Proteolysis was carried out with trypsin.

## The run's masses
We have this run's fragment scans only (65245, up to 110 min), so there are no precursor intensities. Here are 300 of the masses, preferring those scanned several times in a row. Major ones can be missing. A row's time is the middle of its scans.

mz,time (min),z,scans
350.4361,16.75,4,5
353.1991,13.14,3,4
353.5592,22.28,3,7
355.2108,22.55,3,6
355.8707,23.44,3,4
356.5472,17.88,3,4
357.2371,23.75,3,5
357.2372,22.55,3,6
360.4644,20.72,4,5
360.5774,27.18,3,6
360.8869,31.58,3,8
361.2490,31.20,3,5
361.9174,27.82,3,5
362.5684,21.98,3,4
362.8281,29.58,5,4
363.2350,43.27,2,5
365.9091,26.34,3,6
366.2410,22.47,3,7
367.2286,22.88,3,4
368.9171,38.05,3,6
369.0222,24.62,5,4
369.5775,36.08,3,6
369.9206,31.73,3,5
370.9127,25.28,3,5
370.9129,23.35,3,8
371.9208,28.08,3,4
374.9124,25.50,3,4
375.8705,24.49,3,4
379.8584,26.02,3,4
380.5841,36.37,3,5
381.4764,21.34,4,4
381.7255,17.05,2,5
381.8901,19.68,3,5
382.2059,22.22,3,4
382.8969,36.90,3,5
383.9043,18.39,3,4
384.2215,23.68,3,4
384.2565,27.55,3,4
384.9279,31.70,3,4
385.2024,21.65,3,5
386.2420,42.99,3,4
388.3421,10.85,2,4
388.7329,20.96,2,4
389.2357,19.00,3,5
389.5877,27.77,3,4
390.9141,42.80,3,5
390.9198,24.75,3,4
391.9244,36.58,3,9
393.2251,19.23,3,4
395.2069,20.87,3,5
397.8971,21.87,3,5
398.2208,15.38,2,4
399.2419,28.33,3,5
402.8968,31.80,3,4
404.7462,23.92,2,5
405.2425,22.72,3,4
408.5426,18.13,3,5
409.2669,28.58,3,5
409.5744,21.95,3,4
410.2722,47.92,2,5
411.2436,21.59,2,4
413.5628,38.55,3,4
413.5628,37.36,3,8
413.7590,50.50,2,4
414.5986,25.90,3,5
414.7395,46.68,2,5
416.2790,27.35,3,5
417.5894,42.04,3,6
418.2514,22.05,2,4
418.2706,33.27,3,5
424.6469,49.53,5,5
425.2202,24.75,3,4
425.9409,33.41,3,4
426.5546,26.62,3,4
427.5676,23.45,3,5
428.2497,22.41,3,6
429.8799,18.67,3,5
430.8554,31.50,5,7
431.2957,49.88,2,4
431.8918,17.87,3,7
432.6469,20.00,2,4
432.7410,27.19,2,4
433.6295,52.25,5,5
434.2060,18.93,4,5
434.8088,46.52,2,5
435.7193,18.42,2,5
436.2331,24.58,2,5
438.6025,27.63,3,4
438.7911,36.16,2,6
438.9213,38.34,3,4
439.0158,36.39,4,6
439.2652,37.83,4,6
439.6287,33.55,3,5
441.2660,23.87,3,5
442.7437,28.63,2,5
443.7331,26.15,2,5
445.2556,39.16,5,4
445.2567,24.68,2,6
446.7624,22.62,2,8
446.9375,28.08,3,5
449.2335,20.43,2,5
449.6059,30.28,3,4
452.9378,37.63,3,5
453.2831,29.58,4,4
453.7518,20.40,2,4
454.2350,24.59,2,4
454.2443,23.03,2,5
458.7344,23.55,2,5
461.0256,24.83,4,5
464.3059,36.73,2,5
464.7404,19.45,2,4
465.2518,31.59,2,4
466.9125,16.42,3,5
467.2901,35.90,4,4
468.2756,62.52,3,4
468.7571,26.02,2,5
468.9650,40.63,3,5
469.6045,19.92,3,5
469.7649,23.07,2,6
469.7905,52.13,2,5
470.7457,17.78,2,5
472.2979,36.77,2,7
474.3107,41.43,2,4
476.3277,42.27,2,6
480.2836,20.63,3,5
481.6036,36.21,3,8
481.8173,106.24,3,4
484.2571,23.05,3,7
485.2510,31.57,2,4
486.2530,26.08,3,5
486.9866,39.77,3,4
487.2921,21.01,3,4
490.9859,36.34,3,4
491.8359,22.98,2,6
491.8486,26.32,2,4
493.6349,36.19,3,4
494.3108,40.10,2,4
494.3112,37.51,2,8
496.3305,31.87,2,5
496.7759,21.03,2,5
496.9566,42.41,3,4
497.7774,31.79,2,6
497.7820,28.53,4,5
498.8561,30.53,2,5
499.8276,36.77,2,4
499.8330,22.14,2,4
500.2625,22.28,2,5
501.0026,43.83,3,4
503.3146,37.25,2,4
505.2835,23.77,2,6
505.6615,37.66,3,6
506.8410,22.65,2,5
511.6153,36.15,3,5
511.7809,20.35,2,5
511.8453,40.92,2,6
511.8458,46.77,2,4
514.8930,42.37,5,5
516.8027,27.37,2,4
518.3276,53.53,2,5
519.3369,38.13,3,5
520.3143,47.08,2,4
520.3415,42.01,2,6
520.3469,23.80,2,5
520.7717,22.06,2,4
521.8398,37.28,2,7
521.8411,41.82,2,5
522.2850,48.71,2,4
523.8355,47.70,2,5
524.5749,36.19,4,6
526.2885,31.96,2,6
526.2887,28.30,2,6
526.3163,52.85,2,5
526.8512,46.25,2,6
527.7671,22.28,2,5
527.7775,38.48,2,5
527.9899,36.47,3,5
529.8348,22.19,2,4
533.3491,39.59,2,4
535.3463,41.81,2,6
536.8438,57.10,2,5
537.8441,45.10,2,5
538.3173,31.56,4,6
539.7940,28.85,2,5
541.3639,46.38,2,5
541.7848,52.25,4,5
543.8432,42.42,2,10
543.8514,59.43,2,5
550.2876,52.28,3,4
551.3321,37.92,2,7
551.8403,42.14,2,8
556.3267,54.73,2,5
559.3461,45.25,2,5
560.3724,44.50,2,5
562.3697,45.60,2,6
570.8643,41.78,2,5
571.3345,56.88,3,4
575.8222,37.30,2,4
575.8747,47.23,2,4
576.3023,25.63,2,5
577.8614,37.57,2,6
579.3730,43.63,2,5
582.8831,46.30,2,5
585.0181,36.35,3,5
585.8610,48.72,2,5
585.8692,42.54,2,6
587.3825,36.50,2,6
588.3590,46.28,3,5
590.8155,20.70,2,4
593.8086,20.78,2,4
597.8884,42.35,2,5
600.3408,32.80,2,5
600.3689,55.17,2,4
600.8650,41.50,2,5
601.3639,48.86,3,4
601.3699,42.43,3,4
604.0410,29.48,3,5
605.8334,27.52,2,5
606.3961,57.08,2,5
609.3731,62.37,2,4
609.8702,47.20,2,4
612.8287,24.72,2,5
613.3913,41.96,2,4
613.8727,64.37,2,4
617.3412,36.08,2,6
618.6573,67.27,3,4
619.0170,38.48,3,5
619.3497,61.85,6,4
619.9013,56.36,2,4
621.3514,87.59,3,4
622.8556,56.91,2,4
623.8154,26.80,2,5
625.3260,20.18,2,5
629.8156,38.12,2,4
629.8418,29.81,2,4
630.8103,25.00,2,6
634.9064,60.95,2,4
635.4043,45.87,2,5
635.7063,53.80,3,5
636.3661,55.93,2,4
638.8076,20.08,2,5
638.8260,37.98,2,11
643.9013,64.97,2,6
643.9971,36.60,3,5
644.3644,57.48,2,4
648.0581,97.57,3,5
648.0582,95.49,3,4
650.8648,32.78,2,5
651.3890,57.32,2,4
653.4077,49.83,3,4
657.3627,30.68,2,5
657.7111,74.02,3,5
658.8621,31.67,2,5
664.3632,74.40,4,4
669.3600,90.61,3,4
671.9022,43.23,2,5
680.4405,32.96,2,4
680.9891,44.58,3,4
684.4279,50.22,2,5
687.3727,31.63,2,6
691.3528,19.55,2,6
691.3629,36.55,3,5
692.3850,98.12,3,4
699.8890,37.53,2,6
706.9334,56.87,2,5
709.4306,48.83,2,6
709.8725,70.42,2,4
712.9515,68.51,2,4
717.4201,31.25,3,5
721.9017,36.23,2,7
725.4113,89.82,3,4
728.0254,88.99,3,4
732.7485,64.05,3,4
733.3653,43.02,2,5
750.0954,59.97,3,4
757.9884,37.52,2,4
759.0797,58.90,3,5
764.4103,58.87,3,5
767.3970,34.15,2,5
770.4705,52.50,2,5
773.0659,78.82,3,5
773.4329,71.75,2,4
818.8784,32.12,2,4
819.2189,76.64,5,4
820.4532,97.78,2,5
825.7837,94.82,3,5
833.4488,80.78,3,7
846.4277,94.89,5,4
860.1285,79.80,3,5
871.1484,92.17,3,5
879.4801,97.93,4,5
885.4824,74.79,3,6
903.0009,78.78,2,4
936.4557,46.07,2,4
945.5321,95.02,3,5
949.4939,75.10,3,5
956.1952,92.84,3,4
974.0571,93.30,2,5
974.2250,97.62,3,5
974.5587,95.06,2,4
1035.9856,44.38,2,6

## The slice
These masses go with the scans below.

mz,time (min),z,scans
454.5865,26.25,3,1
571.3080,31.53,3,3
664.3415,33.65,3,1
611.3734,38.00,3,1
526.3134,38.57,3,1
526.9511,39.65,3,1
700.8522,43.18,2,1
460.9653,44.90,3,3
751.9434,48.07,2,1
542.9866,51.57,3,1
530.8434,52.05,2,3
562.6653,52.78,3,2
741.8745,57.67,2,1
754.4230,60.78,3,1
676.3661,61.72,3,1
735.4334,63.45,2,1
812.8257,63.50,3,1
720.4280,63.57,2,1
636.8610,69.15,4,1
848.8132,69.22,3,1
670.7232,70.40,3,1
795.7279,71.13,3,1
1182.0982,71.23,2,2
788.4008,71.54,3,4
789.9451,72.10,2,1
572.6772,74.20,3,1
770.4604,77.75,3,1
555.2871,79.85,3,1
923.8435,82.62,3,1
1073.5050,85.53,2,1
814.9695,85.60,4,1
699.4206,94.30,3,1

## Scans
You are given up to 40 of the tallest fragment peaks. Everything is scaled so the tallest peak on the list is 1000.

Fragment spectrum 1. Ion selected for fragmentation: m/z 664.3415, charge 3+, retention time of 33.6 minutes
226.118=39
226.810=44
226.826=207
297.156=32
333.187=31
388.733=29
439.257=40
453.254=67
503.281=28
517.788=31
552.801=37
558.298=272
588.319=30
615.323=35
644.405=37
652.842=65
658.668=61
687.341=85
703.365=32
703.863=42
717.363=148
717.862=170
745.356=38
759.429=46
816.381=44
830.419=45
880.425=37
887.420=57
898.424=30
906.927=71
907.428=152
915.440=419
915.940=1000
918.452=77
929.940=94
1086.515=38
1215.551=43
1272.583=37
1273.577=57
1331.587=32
Assignment: [TMTpro]-SLRDEQAAEEPQASR (very high)
Peak assignments:
333.187	y3
558.298	y5
687.341	y6
816.381	y7
887.420	y8
1086.515	y10
1215.551	y11
388.733	b4 2+
453.254	b5 2+
552.801	b7 2+
588.319	b8 2+
652.842	b9 2+
717.363	b10 2+
644.405	b3-NH3
759.429	b4-NH3
658.668	p-NH3 3+
297.156	internal PQA
717.862	b10 2+ 13C

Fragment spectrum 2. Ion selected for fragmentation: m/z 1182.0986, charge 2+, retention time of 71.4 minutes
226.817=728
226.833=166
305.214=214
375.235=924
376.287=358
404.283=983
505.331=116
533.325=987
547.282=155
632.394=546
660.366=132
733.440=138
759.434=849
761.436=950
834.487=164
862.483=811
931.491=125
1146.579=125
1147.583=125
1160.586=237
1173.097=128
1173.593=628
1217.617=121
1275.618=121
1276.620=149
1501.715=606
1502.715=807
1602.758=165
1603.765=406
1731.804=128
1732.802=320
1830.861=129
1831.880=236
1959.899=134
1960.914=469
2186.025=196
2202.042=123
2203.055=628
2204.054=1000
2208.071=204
Assignment: [TMTpro]-VEVETPEENTGDVIGDLSR (very high)
Peak assignments:
375.235	y3
547.282	y5
660.366	y6
759.434	y7
931.491	y9
1146.579	y11
1275.618	y12
1501.715	y14
1602.758	y15
1731.804	y16
1830.861	y17
1959.899	y18
404.283	b1
533.325	b2
632.394	b3
761.436	b4
862.483	b5
1217.617	b8
376.287	a1
505.331	a2
733.440	a4
834.487	a5
1173.097	p-H2O 2+
1173.593	p-NH3 2+
305.214	whole tag
1147.583	y11 13C
1276.620	y12 13C
1502.715	y14 13C

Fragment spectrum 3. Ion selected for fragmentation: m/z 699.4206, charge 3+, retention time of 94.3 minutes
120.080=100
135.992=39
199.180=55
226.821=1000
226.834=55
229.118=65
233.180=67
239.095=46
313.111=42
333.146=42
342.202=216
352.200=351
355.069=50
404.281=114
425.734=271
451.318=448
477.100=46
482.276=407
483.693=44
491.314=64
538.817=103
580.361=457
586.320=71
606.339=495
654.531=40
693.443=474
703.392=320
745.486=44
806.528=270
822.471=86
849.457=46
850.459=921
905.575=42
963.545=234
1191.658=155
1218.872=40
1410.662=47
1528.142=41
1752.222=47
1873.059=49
Assignment: [TMTpro]-VSDPFLLDVILEK[TMTpro] (very high)
Peak assignments:
451.318	y1
580.361	y2
693.443	y3
806.528	y4
404.281	b1
491.314	b2
606.339	b3
703.392	b4
850.459	b5
963.545	b6
1191.658	b8
229.118	internal LD
342.202	internal LLD
586.320	internal PFLLD
120.080	Imm-F

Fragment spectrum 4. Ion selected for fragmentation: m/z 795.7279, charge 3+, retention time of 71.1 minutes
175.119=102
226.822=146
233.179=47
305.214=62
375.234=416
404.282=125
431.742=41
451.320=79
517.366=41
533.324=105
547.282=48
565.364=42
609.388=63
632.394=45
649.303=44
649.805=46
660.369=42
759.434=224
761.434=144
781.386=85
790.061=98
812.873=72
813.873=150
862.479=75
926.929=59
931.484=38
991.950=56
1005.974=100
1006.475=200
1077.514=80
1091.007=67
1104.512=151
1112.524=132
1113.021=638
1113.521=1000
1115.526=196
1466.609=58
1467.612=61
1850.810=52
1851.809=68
Relative to scan 2, this peptide measures about 21.98 Da heavier. Shared peaks include that scan's b3, b4, b5, y3, y5, y6, y7 and y9.
Assignment: [TMTpro]-VEVETPEENTGDVIGDLSR with a sodium ion in place of a proton (+21.982 Da); the site is not settled (high)
Peak assignments:
175.119	y1
375.234	y3
547.282	y5
660.369	y6
759.434	y7
931.484	y9
812.873	y15 2+
926.929	y17 2+
404.282	b1
533.324	b2
632.394	b3
761.434	b4
862.479	b5
305.214	whole tag

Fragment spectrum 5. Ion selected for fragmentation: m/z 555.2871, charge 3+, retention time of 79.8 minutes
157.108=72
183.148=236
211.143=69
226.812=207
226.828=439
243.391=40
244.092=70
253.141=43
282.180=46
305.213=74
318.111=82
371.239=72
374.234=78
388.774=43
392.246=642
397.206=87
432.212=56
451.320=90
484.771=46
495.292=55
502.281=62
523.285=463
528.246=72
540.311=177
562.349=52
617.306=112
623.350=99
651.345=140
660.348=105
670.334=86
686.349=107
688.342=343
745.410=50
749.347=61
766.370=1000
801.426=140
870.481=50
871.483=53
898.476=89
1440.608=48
Assignment: [TMTpro]-SMQDPIADMLT[Dehydrated]R (moderate)
Peak assignments:
371.239	y3
502.281	y4
617.306	y5
688.342	y6
801.426	y7
898.476	y8
392.246	b1
523.285	b2
651.345	b3
766.370	b4
157.108	y1-H2O
670.334	y6-H2O
749.347	b4-NH3
495.292	a2
623.350	a3
183.148	internal PI-CO
211.143	internal PI
244.092	internal QD
282.180	internal PIA
318.111	internal ADM
397.206	internal DPIA
528.246	internal PIADM
305.213	whole tag

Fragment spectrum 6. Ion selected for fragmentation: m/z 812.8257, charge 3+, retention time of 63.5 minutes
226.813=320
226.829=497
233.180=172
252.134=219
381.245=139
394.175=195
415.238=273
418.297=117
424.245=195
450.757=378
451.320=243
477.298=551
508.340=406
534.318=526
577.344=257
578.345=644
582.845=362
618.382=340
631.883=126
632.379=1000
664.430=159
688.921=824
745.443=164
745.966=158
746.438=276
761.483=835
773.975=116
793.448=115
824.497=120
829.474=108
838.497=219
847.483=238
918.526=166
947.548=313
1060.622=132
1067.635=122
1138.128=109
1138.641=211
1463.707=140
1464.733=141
Assignment: [TMTpro]-TK[TMTpro]N[Deamidated]NPVLIGEPGVGK[TMTpro] (high)
Peak assignments:
451.320	y1
508.340	y2
664.430	y4
761.483	y5
381.245	y5 2+
947.548	y7
1060.622	y8
477.298	b3 2+
1067.635	b4
534.318	b4 2+
582.845	b5 2+
632.379	b6 2+
688.921	b7 2+
773.975	b9 2+
838.497	b10 2+

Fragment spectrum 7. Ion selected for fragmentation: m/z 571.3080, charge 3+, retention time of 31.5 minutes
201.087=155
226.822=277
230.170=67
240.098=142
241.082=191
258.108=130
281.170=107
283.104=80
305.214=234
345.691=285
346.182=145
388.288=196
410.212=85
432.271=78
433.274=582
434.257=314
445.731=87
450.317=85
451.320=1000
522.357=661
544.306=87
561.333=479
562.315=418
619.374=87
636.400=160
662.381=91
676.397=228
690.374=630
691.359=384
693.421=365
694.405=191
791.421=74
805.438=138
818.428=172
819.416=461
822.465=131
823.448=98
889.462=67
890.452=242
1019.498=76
Assignment: [TMTpro]-QQEQ[Deamidated]AEGNAK[TMTpro] (low) / [TMTpro]-Q[Deamidated]QEQAEGNAK[TMTpro] (very low) / [TMTpro]-QQ[Deamidated]EQAEGNAK[TMTpro] (very low)
The fragments leave the site open.
Peak assignments (first sequence):
451.320	y1
522.357	y2
636.400	y3
693.421	y4
822.465	y5
433.274	b1
561.333	b2
690.374	b3
819.416	b4
890.452	b5
1019.498	b6
619.374	y3-NH3
676.397	y4-NH3
805.438	y5-NH3
544.306	b2-NH3
662.381	a3
791.421	a4
201.087	internal Q[Deamidated]A
240.098	internal QE-H2O
258.108	internal QE
305.214	whole tag

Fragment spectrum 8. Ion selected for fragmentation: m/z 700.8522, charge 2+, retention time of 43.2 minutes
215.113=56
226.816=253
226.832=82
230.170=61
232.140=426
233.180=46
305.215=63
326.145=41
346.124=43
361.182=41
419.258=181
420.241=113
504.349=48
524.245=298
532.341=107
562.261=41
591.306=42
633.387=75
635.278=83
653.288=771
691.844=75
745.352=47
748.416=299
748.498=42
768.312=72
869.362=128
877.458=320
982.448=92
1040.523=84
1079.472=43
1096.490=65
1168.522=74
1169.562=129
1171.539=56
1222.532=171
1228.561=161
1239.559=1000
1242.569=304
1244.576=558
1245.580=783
Assignment: [TMTpro]-NITDEYEGR (very high)
Peak assignments:
232.140	y2
361.182	y3
524.245	y4
653.288	y5
768.312	y6
869.362	y7
982.448	y8
419.258	b1
532.341	b2
633.387	b3
748.416	b4
877.458	b5
1040.523	b6
1169.562	b7
215.113	y2-NH3
635.278	y5-H2O
504.349	a2
691.844	p-H2O 2+
346.124	internal TDE
305.215	whole tag

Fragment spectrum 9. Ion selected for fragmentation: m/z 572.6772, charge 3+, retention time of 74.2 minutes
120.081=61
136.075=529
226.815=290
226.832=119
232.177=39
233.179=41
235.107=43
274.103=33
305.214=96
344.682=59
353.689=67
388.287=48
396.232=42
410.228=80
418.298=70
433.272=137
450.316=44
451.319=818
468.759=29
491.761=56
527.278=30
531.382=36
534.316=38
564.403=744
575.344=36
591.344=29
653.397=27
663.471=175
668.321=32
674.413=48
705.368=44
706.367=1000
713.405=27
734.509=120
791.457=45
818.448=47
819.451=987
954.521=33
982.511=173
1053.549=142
Assignment: [TMTpro]-QTGDLYAVLK[TMTpro] (very high)
Peak assignments:
451.319	y1
564.403	y2
663.471	y3
734.509	y4
433.272	b1
534.316	b2
591.344	b3
706.367	b4
819.451	b5
982.511	b6
1053.549	b7
791.457	a5
954.521	a6
235.107	internal YA
274.103	internal TGD
136.075	Imm-Y
305.214	whole tag

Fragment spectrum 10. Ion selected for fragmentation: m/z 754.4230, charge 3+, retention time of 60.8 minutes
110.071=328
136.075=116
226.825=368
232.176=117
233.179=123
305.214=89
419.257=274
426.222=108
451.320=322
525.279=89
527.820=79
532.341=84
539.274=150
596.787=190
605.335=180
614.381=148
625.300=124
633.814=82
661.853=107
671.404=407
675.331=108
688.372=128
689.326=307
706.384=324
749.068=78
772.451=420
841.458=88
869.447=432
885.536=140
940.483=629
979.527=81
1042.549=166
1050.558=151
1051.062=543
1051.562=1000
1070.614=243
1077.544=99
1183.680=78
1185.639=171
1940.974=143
Assignment: [TMTpro]-NLTSQMVEYGQVK[TMTpro]R (high)
Peak assignments:
527.820	y6 2+
1183.680	y7
419.257	b1
532.341	b2
979.527	b6
136.075	Imm-Y
305.214	whole tag

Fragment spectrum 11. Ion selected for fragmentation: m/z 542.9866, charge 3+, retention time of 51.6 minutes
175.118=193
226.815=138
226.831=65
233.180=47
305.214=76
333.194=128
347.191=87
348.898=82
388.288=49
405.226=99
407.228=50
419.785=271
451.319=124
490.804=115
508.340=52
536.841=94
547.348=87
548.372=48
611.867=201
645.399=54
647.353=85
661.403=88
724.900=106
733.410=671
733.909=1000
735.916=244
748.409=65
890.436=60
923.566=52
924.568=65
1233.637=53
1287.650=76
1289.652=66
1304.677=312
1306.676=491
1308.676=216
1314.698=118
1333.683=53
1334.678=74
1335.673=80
Assignment: [TMTpro]-K[TMTpro]NQ[Deamidated]LEVMR (moderate) / [TMTpro]-K[TMTpro]N[Deamidated]QLEVMR (very low)
The fragments leave the site open.
Peak assignments (first sequence):
175.118	y1
405.226	y3
647.353	y5
890.436	y7
490.804	b3 2+
547.348	b4 2+
611.867	b5 2+
661.403	b6 2+
305.214	whole tag

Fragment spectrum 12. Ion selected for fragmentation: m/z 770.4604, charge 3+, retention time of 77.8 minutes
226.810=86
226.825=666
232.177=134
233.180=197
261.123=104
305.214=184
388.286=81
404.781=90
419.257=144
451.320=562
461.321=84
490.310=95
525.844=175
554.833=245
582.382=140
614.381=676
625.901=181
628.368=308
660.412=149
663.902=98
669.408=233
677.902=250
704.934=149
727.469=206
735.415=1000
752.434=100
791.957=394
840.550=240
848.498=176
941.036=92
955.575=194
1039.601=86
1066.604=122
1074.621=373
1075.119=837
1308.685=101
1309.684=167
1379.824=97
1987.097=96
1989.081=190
Assignment: [TMTpro]-NQK[TMTpro]EFVDLIYK[TMTpro] (very high)
Peak assignments:
451.320	y1
614.381	y2
727.469	y3
840.550	y4
955.575	y5
419.257	b1
490.310	b3 2+
554.833	b4 2+
628.368	b5 2+
677.902	b6 2+
735.415	b7 2+
791.957	b8 2+
848.498	b9 2+
305.214	whole tag

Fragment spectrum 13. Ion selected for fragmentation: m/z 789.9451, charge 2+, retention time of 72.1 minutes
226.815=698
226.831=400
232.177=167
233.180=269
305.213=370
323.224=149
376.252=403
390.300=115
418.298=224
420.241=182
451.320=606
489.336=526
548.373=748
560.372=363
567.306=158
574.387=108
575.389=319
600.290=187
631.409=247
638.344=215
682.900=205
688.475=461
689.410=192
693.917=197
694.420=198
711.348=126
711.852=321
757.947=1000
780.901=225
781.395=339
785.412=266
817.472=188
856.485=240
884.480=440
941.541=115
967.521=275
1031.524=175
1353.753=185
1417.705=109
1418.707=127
Assignment: [TMTpro]-DFAFVM[Oxidation]PK[TMTpro] (very high)
Peak assignments:
451.320	y1
548.373	y2
941.541	y5
420.241	b1
567.306	b2
638.344	b3
785.412	b4
884.480	b5
1031.524	b6
631.409	y3-CH4SO
967.521	b6-CH4SO
856.485	a5
757.947	p-CH4SO 2+
305.213	whole tag

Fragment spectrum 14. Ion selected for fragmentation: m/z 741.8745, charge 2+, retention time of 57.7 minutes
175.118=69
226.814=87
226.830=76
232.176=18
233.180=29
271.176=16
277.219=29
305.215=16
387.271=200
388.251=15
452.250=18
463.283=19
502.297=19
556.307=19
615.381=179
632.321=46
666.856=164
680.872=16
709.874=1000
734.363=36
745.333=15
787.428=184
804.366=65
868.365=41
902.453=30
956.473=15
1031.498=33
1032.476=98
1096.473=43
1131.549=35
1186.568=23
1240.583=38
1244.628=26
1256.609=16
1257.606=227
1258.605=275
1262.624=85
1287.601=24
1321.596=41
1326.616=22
Assignment: [TMTpro]-M[Oxidation]EDGDLDVLR (very high)
Peak assignments:
175.118	y1
387.271	y3
502.297	y4
615.381	y5
787.428	y7
902.453	y8
1031.498	y9
452.250	b1
868.365	b5
1096.473	b7
271.176	y2-NH3
632.321	b3-CH4SO
804.366	b5-CH4SO
1032.476	b7-CH4SO
1131.549	b8-CH4SO
1244.628	b9-CH4SO
709.874	p-CH4SO 2+
305.215	whole tag

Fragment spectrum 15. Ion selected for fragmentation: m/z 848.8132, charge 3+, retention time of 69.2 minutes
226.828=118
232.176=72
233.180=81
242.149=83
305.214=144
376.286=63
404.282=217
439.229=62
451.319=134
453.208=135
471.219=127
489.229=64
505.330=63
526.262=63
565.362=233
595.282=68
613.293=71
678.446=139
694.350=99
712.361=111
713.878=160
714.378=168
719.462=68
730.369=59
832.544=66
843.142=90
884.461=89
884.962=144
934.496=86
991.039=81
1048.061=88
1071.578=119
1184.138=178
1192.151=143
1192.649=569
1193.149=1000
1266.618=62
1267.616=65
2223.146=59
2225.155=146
Assignment: [TMTpro]-VTATYSLRDDGGLNVINK[TMTpro] (high)
Peak assignments:
451.319	y1
565.362	y2
678.446	y3
404.282	b1
505.330	b2
713.878	b10 2+
884.461	b14 2+
376.286	a1
843.142	p-NH3 3+
305.214	whole tag
714.378	b10 2+ 13C
884.962	b14 2+ 13C

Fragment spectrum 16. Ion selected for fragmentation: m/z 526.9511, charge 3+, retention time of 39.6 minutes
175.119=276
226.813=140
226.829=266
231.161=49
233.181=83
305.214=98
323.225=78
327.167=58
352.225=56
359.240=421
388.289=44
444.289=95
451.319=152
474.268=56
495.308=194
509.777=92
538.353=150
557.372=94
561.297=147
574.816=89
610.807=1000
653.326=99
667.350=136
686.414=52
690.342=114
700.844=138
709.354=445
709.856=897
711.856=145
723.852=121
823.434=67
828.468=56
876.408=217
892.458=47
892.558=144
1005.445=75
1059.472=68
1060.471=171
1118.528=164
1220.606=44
Assignment: [TMTpro]-RLEGEESDLAR (very high)
Peak assignments:
175.119	y1
359.240	y3
474.268	y4
561.297	y5
690.342	y6
876.408	y8
1005.445	y9
1118.528	y10
231.161	b1 2+
352.225	b3 2+
509.777	b6 2+
1220.606	b8
610.807	b8 2+
667.350	b9 2+
557.372	b2-NH3
686.414	b3-NH3
305.214	whole tag

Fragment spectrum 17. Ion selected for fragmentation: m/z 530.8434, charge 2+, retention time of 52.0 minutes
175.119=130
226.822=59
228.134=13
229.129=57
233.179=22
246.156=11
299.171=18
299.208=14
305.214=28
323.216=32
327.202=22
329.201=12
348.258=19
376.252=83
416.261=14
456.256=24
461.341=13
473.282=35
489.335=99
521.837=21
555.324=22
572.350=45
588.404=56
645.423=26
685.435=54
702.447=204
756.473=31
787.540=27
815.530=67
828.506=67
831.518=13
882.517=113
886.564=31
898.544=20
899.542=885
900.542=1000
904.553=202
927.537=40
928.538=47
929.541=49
Assignment: [TMTpro]-AIVGGIAR (very high)
Peak assignments:
175.119	y1
246.156	y2
416.261	y4
473.282	y5
572.350	y6
685.435	y7
376.252	b1
489.335	b2
588.404	b3
645.423	b4
702.447	b5
815.530	b6
886.564	b7
229.129	y2-NH3
456.256	y5-NH3
555.324	y6-NH3
348.258	a1
461.341	a2
787.540	a6
521.837	p-H2O 2+
228.134	internal GGI
299.171	internal GGIA
327.202	internal IVGG
305.214	whole tag

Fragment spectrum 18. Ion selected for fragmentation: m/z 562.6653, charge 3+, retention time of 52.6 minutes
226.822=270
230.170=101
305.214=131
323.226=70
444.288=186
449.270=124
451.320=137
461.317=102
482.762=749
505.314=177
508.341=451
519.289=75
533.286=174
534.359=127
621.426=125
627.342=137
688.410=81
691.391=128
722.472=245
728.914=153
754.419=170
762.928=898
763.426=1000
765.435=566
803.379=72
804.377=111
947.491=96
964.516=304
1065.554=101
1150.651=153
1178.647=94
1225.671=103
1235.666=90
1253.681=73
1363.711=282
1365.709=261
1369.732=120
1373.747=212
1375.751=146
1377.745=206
Assignment: [TMTpro]-RPFSGDTLGK[TMTpro] (very high)
Peak assignments:
451.320	y1
508.341	y2
621.426	y3
722.472	y4
1225.671	y9
461.317	b1
964.516	b6
482.762	b6 2+
533.286	b7 2+
1178.647	b8
1235.666	b9
688.410	b3-NH3
947.491	b6-NH3
1150.651	a8
305.214	whole tag

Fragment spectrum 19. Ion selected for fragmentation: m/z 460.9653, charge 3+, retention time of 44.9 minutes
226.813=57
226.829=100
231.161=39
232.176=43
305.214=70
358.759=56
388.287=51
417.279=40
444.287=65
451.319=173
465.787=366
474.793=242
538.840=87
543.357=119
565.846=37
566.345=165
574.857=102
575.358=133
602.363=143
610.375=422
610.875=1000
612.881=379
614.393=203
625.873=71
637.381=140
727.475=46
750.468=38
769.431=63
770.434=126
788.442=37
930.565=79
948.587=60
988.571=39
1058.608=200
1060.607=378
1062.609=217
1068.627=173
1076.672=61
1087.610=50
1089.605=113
Assignment: [TMTpro]-RVALADK[TMTpro] (very high)
Peak assignments:
451.319	y1
566.345	y2
637.381	y3
750.468	y4
231.161	b1 2+
930.565	b6
465.787	b6 2+
543.357	b2-NH3
614.393	b3-NH3
727.475	b4-NH3
305.214	whole tag

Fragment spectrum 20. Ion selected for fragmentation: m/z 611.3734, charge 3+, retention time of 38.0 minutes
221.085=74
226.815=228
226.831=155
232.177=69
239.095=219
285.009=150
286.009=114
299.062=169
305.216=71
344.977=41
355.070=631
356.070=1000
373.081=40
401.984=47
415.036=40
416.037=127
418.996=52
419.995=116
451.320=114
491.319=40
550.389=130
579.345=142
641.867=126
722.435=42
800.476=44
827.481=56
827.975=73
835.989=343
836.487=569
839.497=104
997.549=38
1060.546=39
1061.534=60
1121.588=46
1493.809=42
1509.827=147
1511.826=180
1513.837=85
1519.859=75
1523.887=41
Assignment: [TMTpro]-TK[TMTpro]GNTGDVK[TMTpro] (high)
Peak assignments:
451.320	y1
550.389	y2
722.435	y4
641.867	b7 2+
305.216	whole tag

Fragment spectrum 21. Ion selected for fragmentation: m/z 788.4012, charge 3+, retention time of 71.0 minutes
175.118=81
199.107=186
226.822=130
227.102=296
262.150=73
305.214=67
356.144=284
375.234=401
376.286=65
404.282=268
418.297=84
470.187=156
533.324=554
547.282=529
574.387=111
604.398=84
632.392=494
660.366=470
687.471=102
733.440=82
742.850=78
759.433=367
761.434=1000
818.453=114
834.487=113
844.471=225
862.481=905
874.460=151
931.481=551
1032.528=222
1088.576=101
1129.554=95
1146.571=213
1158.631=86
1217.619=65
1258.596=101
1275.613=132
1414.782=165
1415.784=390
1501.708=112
Same neutral mass as scan 2, at another charge and at about the same time. Recurring here: that scan's y3, y5, y6, y7, y9, y11, y12 and y14.
Assignment: [TMTpro]-VEVETPEENTGDVIGDLSR (very high)
Peak assignments:
175.118	y1
262.150	y2
375.234	y3
547.282	y5
660.366	y6
759.433	y7
874.460	y8
931.481	y9
1032.528	y10
1146.571	y11
1275.613	y12
1501.708	y14
404.282	b1
533.324	b2
632.392	b3
761.434	b4
862.481	b5
1088.576	b7
1217.619	b8
1129.554	y11-NH3
1258.596	y12-NH3
742.850	y14-NH3 2+
844.471	b5-H2O
376.286	a1
604.398	a3
733.440	a4
834.487	a5
199.107	internal TP
227.102	internal PE
356.144	internal PEE
470.187	internal PEEN
305.214	whole tag

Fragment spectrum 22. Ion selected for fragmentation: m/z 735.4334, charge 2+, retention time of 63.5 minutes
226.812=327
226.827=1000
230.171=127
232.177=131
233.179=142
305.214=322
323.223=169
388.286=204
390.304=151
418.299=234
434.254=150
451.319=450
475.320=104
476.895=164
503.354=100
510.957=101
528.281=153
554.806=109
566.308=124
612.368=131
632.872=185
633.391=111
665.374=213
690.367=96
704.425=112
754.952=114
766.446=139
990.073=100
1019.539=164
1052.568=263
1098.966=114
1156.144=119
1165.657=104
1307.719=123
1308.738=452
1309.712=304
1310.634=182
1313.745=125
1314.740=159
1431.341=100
Assignment: [TMTpro]-LGGTAWEK[TMTpro] (very high)
Peak assignments:
451.319	y1
766.446	y3
1052.568	y7
418.299	b1
475.320	b2
633.391	b4
704.425	b5
1019.539	b7
390.304	a1
305.214	whole tag

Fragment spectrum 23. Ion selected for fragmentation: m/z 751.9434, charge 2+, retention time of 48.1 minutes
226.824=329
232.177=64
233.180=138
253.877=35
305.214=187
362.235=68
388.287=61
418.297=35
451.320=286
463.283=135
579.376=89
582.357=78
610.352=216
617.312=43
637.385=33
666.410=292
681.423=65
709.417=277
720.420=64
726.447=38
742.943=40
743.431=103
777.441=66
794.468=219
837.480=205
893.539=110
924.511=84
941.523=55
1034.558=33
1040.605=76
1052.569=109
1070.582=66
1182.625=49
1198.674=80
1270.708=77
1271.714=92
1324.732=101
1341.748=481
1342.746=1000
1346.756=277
Assignment: [TMTpro]-GTFVQSQK[TMTpro] (very high)
Peak assignments:
451.320	y1
579.376	y2
666.410	y3
794.468	y4
893.539	y5
1040.605	y6
362.235	b1
463.283	b2
610.352	b3
709.417	b4
837.480	b5
924.511	b6
1052.569	b7
777.441	y4-NH3
1034.558	b7-H2O
582.357	a3
681.423	a4
742.943	p-H2O 2+
743.431	p-NH3 2+
305.214	whole tag

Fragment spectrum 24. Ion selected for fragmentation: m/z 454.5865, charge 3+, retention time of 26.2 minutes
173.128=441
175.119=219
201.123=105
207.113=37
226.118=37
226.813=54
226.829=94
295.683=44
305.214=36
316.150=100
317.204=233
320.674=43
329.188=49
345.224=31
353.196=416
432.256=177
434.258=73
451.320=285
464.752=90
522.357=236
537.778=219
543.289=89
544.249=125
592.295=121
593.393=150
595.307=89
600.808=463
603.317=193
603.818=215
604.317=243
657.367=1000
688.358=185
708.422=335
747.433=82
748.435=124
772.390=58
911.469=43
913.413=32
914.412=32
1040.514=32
Assignment: [TMTpro]-ERDPQSGIR (very high)
Peak assignments:
175.119	y1
345.224	y3
432.256	y4
657.367	y6
329.188	y6 2+
772.390	y7
464.752	y8 2+
434.258	b1
295.683	b2 2+
353.196	b3 2+
537.778	b7 2+
543.289	y5-NH3
320.674	y6-NH3 2+
911.469	y8-NH3
688.358	b3-NH3
226.118	internal PQ
305.214	whole tag

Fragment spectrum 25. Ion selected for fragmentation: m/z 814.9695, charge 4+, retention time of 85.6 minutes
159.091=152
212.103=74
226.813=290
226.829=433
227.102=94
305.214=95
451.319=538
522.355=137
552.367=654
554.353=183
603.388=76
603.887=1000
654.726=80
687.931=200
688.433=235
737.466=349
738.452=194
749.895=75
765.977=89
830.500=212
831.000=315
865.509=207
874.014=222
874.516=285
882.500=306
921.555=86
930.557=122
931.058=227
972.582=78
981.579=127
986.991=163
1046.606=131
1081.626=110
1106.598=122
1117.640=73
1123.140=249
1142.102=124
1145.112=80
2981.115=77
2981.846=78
Assignment: [TMTpro]-QEIK[TMTpro]VPAVGESITEATIGSWTK[TMTpro] (very high)
Peak assignments:
451.319	y1
552.367	y2
738.452	y3
882.500	y5
554.353	b4 2+
603.887	b5 2+
687.931	b7 2+
737.466	b8 2+
765.977	b9 2+
830.500	b10 2+
874.014	b11 2+
930.557	b12 2+
865.509	b11-NH3 2+
921.555	b12-H2O 2+
1123.140	b16-NH3 2+
159.091	Imm-W
305.214	whole tag
688.433	b7 2+ 13C
831.000	b10 2+ 13C
874.516	b11 2+ 13C
931.058	b12 2+ 13C

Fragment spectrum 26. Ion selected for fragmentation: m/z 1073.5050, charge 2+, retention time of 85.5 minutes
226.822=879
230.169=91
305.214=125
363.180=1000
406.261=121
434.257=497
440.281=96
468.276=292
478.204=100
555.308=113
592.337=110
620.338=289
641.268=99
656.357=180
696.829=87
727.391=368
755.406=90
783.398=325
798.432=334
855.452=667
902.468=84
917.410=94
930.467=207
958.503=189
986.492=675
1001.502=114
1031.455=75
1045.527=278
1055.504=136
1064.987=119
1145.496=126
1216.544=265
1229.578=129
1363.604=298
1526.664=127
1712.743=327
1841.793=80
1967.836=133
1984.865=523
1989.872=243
Assignment: [TMTpro]-EWYFANNYIYDMGR (very high)
Peak assignments:
363.180	y3
478.204	y4
641.268	y5
917.410	y7
1031.455	y8
1145.496	y9
1216.544	y10
1363.604	y11
1526.664	y12
1712.743	y13
434.257	b1
620.338	b2
783.398	b3
930.467	b4
1001.502	b5
1229.578	b7
406.261	a1
592.337	a2
755.406	a3
902.468	a4
1064.987	p-NH3 2+
305.214	whole tag

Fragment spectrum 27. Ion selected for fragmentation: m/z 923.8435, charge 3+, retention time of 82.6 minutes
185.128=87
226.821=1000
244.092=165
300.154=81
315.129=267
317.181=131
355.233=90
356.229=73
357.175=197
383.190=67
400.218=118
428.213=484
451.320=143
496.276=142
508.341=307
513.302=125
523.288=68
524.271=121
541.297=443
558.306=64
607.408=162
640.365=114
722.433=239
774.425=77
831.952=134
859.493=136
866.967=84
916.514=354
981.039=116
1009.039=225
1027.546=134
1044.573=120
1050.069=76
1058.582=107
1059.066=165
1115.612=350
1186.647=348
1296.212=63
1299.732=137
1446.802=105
Assignment: IADQLIVGGGIANTFIAAQGHDVGK[TMTpro] (very high)
Peak assignments:
451.320	y1
508.341	y2
607.408	y3
722.433	y4
859.493	y5
916.514	y6
1044.573	y7
1115.612	y8
558.306	y8 2+
1186.647	y9
1299.732	y10
1446.802	y11
774.425	y12 2+
866.967	y14 2+
1009.039	y18 2+
1058.582	y19 2+
185.128	b2
300.154	b3
428.213	b4
541.297	b5
1027.546	y7-NH3
1050.069	y19-NH3 2+
523.288	b5-H2O
524.271	b5-NH3
400.218	a4
513.302	a5
244.092	internal DQ
315.129	internal ADQ
355.233	internal QLI
357.175	internal DQL

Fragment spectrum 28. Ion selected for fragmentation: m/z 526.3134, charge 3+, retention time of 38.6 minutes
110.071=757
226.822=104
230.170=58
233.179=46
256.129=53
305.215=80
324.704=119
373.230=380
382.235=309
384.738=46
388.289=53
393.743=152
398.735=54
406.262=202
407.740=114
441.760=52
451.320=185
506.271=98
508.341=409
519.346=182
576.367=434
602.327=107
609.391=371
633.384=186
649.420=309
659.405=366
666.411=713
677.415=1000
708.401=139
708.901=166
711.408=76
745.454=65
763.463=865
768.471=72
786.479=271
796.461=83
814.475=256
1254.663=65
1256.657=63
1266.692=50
Assignment: [TMTpro]-TLGTHPGTGK[TMTpro] (very high)
Peak assignments:
451.320	y1
508.341	y2
609.391	y3
666.411	y4
763.463	y5
382.235	y5 2+
406.262	b1
519.346	b2
576.367	b3
677.415	b4
814.475	b5
407.740	b5 2+
324.704	y4-H2O 2+
745.454	y5-H2O
373.230	y5-H2O 2+
441.760	y6-H2O 2+
659.405	b4-H2O
796.461	b5-H2O
398.735	b5-H2O 2+
649.420	a4
786.479	a5
256.129	internal PGT
110.071	Imm-H
305.215	whole tag

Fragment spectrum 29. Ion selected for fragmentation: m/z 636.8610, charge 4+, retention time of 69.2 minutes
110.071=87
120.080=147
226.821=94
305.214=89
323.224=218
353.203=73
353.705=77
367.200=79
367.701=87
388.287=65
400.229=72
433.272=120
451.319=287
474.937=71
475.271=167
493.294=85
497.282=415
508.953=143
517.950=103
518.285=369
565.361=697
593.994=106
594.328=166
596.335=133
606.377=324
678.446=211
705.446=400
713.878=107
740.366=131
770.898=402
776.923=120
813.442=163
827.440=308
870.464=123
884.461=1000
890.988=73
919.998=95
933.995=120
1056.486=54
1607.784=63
The same neutral mass as scan 15, in a different charge state and at about the same time. Recurring here: that scan's b10 2+, b14 2+, y1, y2 and y3.
Assignment: [TMTpro]-VTATYSLRDDGGLNVINK[TMTpro] (high)
Peak assignments:
451.319	y1
565.361	y2
678.446	y3
713.878	b10 2+
770.898	b12 2+
827.440	b13 2+
884.461	b14 2+
933.995	b15 2+
305.214	whole tag
Apparently also in the isolation window: [TMTpro]-TSLVFGQMNEPPGAR (3+), giving y4 400.229, b2 493.294, y5 497.282, b3 606.377, b4 705.446, y7 740.366, y10 1056.486

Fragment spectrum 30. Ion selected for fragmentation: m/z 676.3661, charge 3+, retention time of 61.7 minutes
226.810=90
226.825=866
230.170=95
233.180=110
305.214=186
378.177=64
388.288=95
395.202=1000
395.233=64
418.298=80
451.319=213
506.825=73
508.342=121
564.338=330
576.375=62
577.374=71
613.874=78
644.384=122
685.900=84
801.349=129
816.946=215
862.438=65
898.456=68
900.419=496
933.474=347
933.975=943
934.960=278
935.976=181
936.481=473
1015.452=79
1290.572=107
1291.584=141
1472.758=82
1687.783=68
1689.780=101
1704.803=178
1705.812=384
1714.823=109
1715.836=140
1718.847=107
Assignment: [TMTpro]-K[TMTpro]FQDVGSFDYGR (very high)
Peak assignments:
395.202	y3
801.349	y7
900.419	y8
1015.452	y9
1290.572	y11
506.825	b3 2+
564.338	b4 2+
613.874	b5 2+
685.900	b7 2+
816.946	b9 2+
378.177	y3-NH3
305.214	whole tag
1291.584	y11 13C

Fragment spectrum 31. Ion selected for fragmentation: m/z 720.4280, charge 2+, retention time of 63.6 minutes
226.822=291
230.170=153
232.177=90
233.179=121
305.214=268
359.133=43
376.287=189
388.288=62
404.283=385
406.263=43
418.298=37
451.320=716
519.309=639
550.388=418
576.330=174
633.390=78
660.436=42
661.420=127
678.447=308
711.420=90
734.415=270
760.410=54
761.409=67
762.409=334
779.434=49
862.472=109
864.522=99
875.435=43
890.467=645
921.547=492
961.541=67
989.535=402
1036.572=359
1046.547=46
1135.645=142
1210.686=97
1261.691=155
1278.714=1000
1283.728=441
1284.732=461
Assignment: [TMTpro]-VDGWQVK[TMTpro] (very high)
Peak assignments:
451.320	y1
550.388	y2
678.447	y3
864.522	y4
921.547	y5
1036.572	y6
404.283	b1
519.309	b2
576.330	b3
762.409	b4
890.467	b5
989.535	b6
660.436	y3-H2O
661.420	y3-NH3
376.287	a1
734.415	a4
862.472	a5
961.541	a6
711.420	p-H2O 2+
359.133	internal DGW
305.214	whole tag

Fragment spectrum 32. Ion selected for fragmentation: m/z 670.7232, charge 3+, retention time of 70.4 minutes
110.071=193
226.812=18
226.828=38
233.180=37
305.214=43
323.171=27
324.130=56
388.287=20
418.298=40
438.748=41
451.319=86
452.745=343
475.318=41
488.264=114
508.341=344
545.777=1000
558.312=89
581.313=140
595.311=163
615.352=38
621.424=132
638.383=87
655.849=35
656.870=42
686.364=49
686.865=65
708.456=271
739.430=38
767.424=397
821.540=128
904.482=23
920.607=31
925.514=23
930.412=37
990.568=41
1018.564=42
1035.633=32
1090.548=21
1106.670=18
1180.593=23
Assignment: [TMTpro]-LGYEHADVLSLGK[TMTpro] (very high)
Peak assignments:
451.319	y1
508.341	y2
621.424	y3
708.456	y4
821.540	y5
920.607	y6
1035.633	y7
1106.670	y8
418.298	b1
475.318	b2
638.383	b3
767.424	b4
904.482	b5
452.745	b5 2+
488.264	b6 2+
1090.548	b7
545.777	b7 2+
595.311	b8 2+
686.364	b10-H2O 2+
739.430	a4
324.130	internal HAD
110.071	Imm-H
305.214	whole tag
686.865	b10-H2O 2+ 13C

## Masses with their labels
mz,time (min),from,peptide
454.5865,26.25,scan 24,[TMTpro]-ERDPQSGIR
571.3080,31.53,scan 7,[TMTpro]-QQEQ[Deamidated]AEGNAK[TMTpro] (site uncertain)
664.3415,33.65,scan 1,[TMTpro]-SLRDEQAAEEPQASR
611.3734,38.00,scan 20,[TMTpro]-TK[TMTpro]GNTGDVK[TMTpro]
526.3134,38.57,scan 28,[TMTpro]-TLGTHPGTGK[TMTpro]
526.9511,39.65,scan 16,[TMTpro]-RLEGEESDLAR
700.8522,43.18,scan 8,[TMTpro]-NITDEYEGR
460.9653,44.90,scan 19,[TMTpro]-RVALADK[TMTpro]
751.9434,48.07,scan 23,[TMTpro]-GTFVQSQK[TMTpro]
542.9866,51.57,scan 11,[TMTpro]-K[TMTpro]NQ[Deamidated]LEVMR (site uncertain)
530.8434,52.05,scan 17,[TMTpro]-AIVGGIAR
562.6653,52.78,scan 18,[TMTpro]-RPFSGDTLGK[TMTpro]
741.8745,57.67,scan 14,[TMTpro]-M[Oxidation]EDGDLDVLR
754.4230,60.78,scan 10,[TMTpro]-NLTSQMVEYGQVK[TMTpro]R
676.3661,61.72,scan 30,[TMTpro]-K[TMTpro]FQDVGSFDYGR
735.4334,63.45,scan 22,[TMTpro]-LGGTAWEK[TMTpro]
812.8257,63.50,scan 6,[TMTpro]-TK[TMTpro]N[Deamidated]NPVLIGEPGVGK[TMTpro]
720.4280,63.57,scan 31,[TMTpro]-VDGWQVK[TMTpro]
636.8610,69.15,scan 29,[TMTpro]-VTATYSLRDDGGLNVINK[TMTpro]
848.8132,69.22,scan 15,[TMTpro]-VTATYSLRDDGGLNVINK[TMTpro]
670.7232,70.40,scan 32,[TMTpro]-LGYEHADVLSLGK[TMTpro]
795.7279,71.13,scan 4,[TMTpro]-VEVETPEENTGDVIGDLSR + a sodium ion in place of a proton (+21.982 Da) (site open)
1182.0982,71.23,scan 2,[TMTpro]-VEVETPEENTGDVIGDLSR
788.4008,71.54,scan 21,[TMTpro]-VEVETPEENTGDVIGDLSR
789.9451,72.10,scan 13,[TMTpro]-DFAFVM[Oxidation]PK[TMTpro]
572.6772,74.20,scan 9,[TMTpro]-QTGDLYAVLK[TMTpro]
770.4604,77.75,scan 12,[TMTpro]-NQK[TMTpro]EFVDLIYK[TMTpro]
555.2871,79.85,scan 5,[TMTpro]-SMQDPIADMLT[Dehydrated]R (uncertain)
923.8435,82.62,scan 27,IADQLIVGGGIANTFIAAQGHDVGK[TMTpro]
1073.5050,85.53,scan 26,[TMTpro]-EWYFANNYIYDMGR
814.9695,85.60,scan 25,[TMTpro]-QEIK[TMTpro]VPAVGESITEATIGSWTK[TMTpro]
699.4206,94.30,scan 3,[TMTpro]-VSDPFLLDVILEK[TMTpro]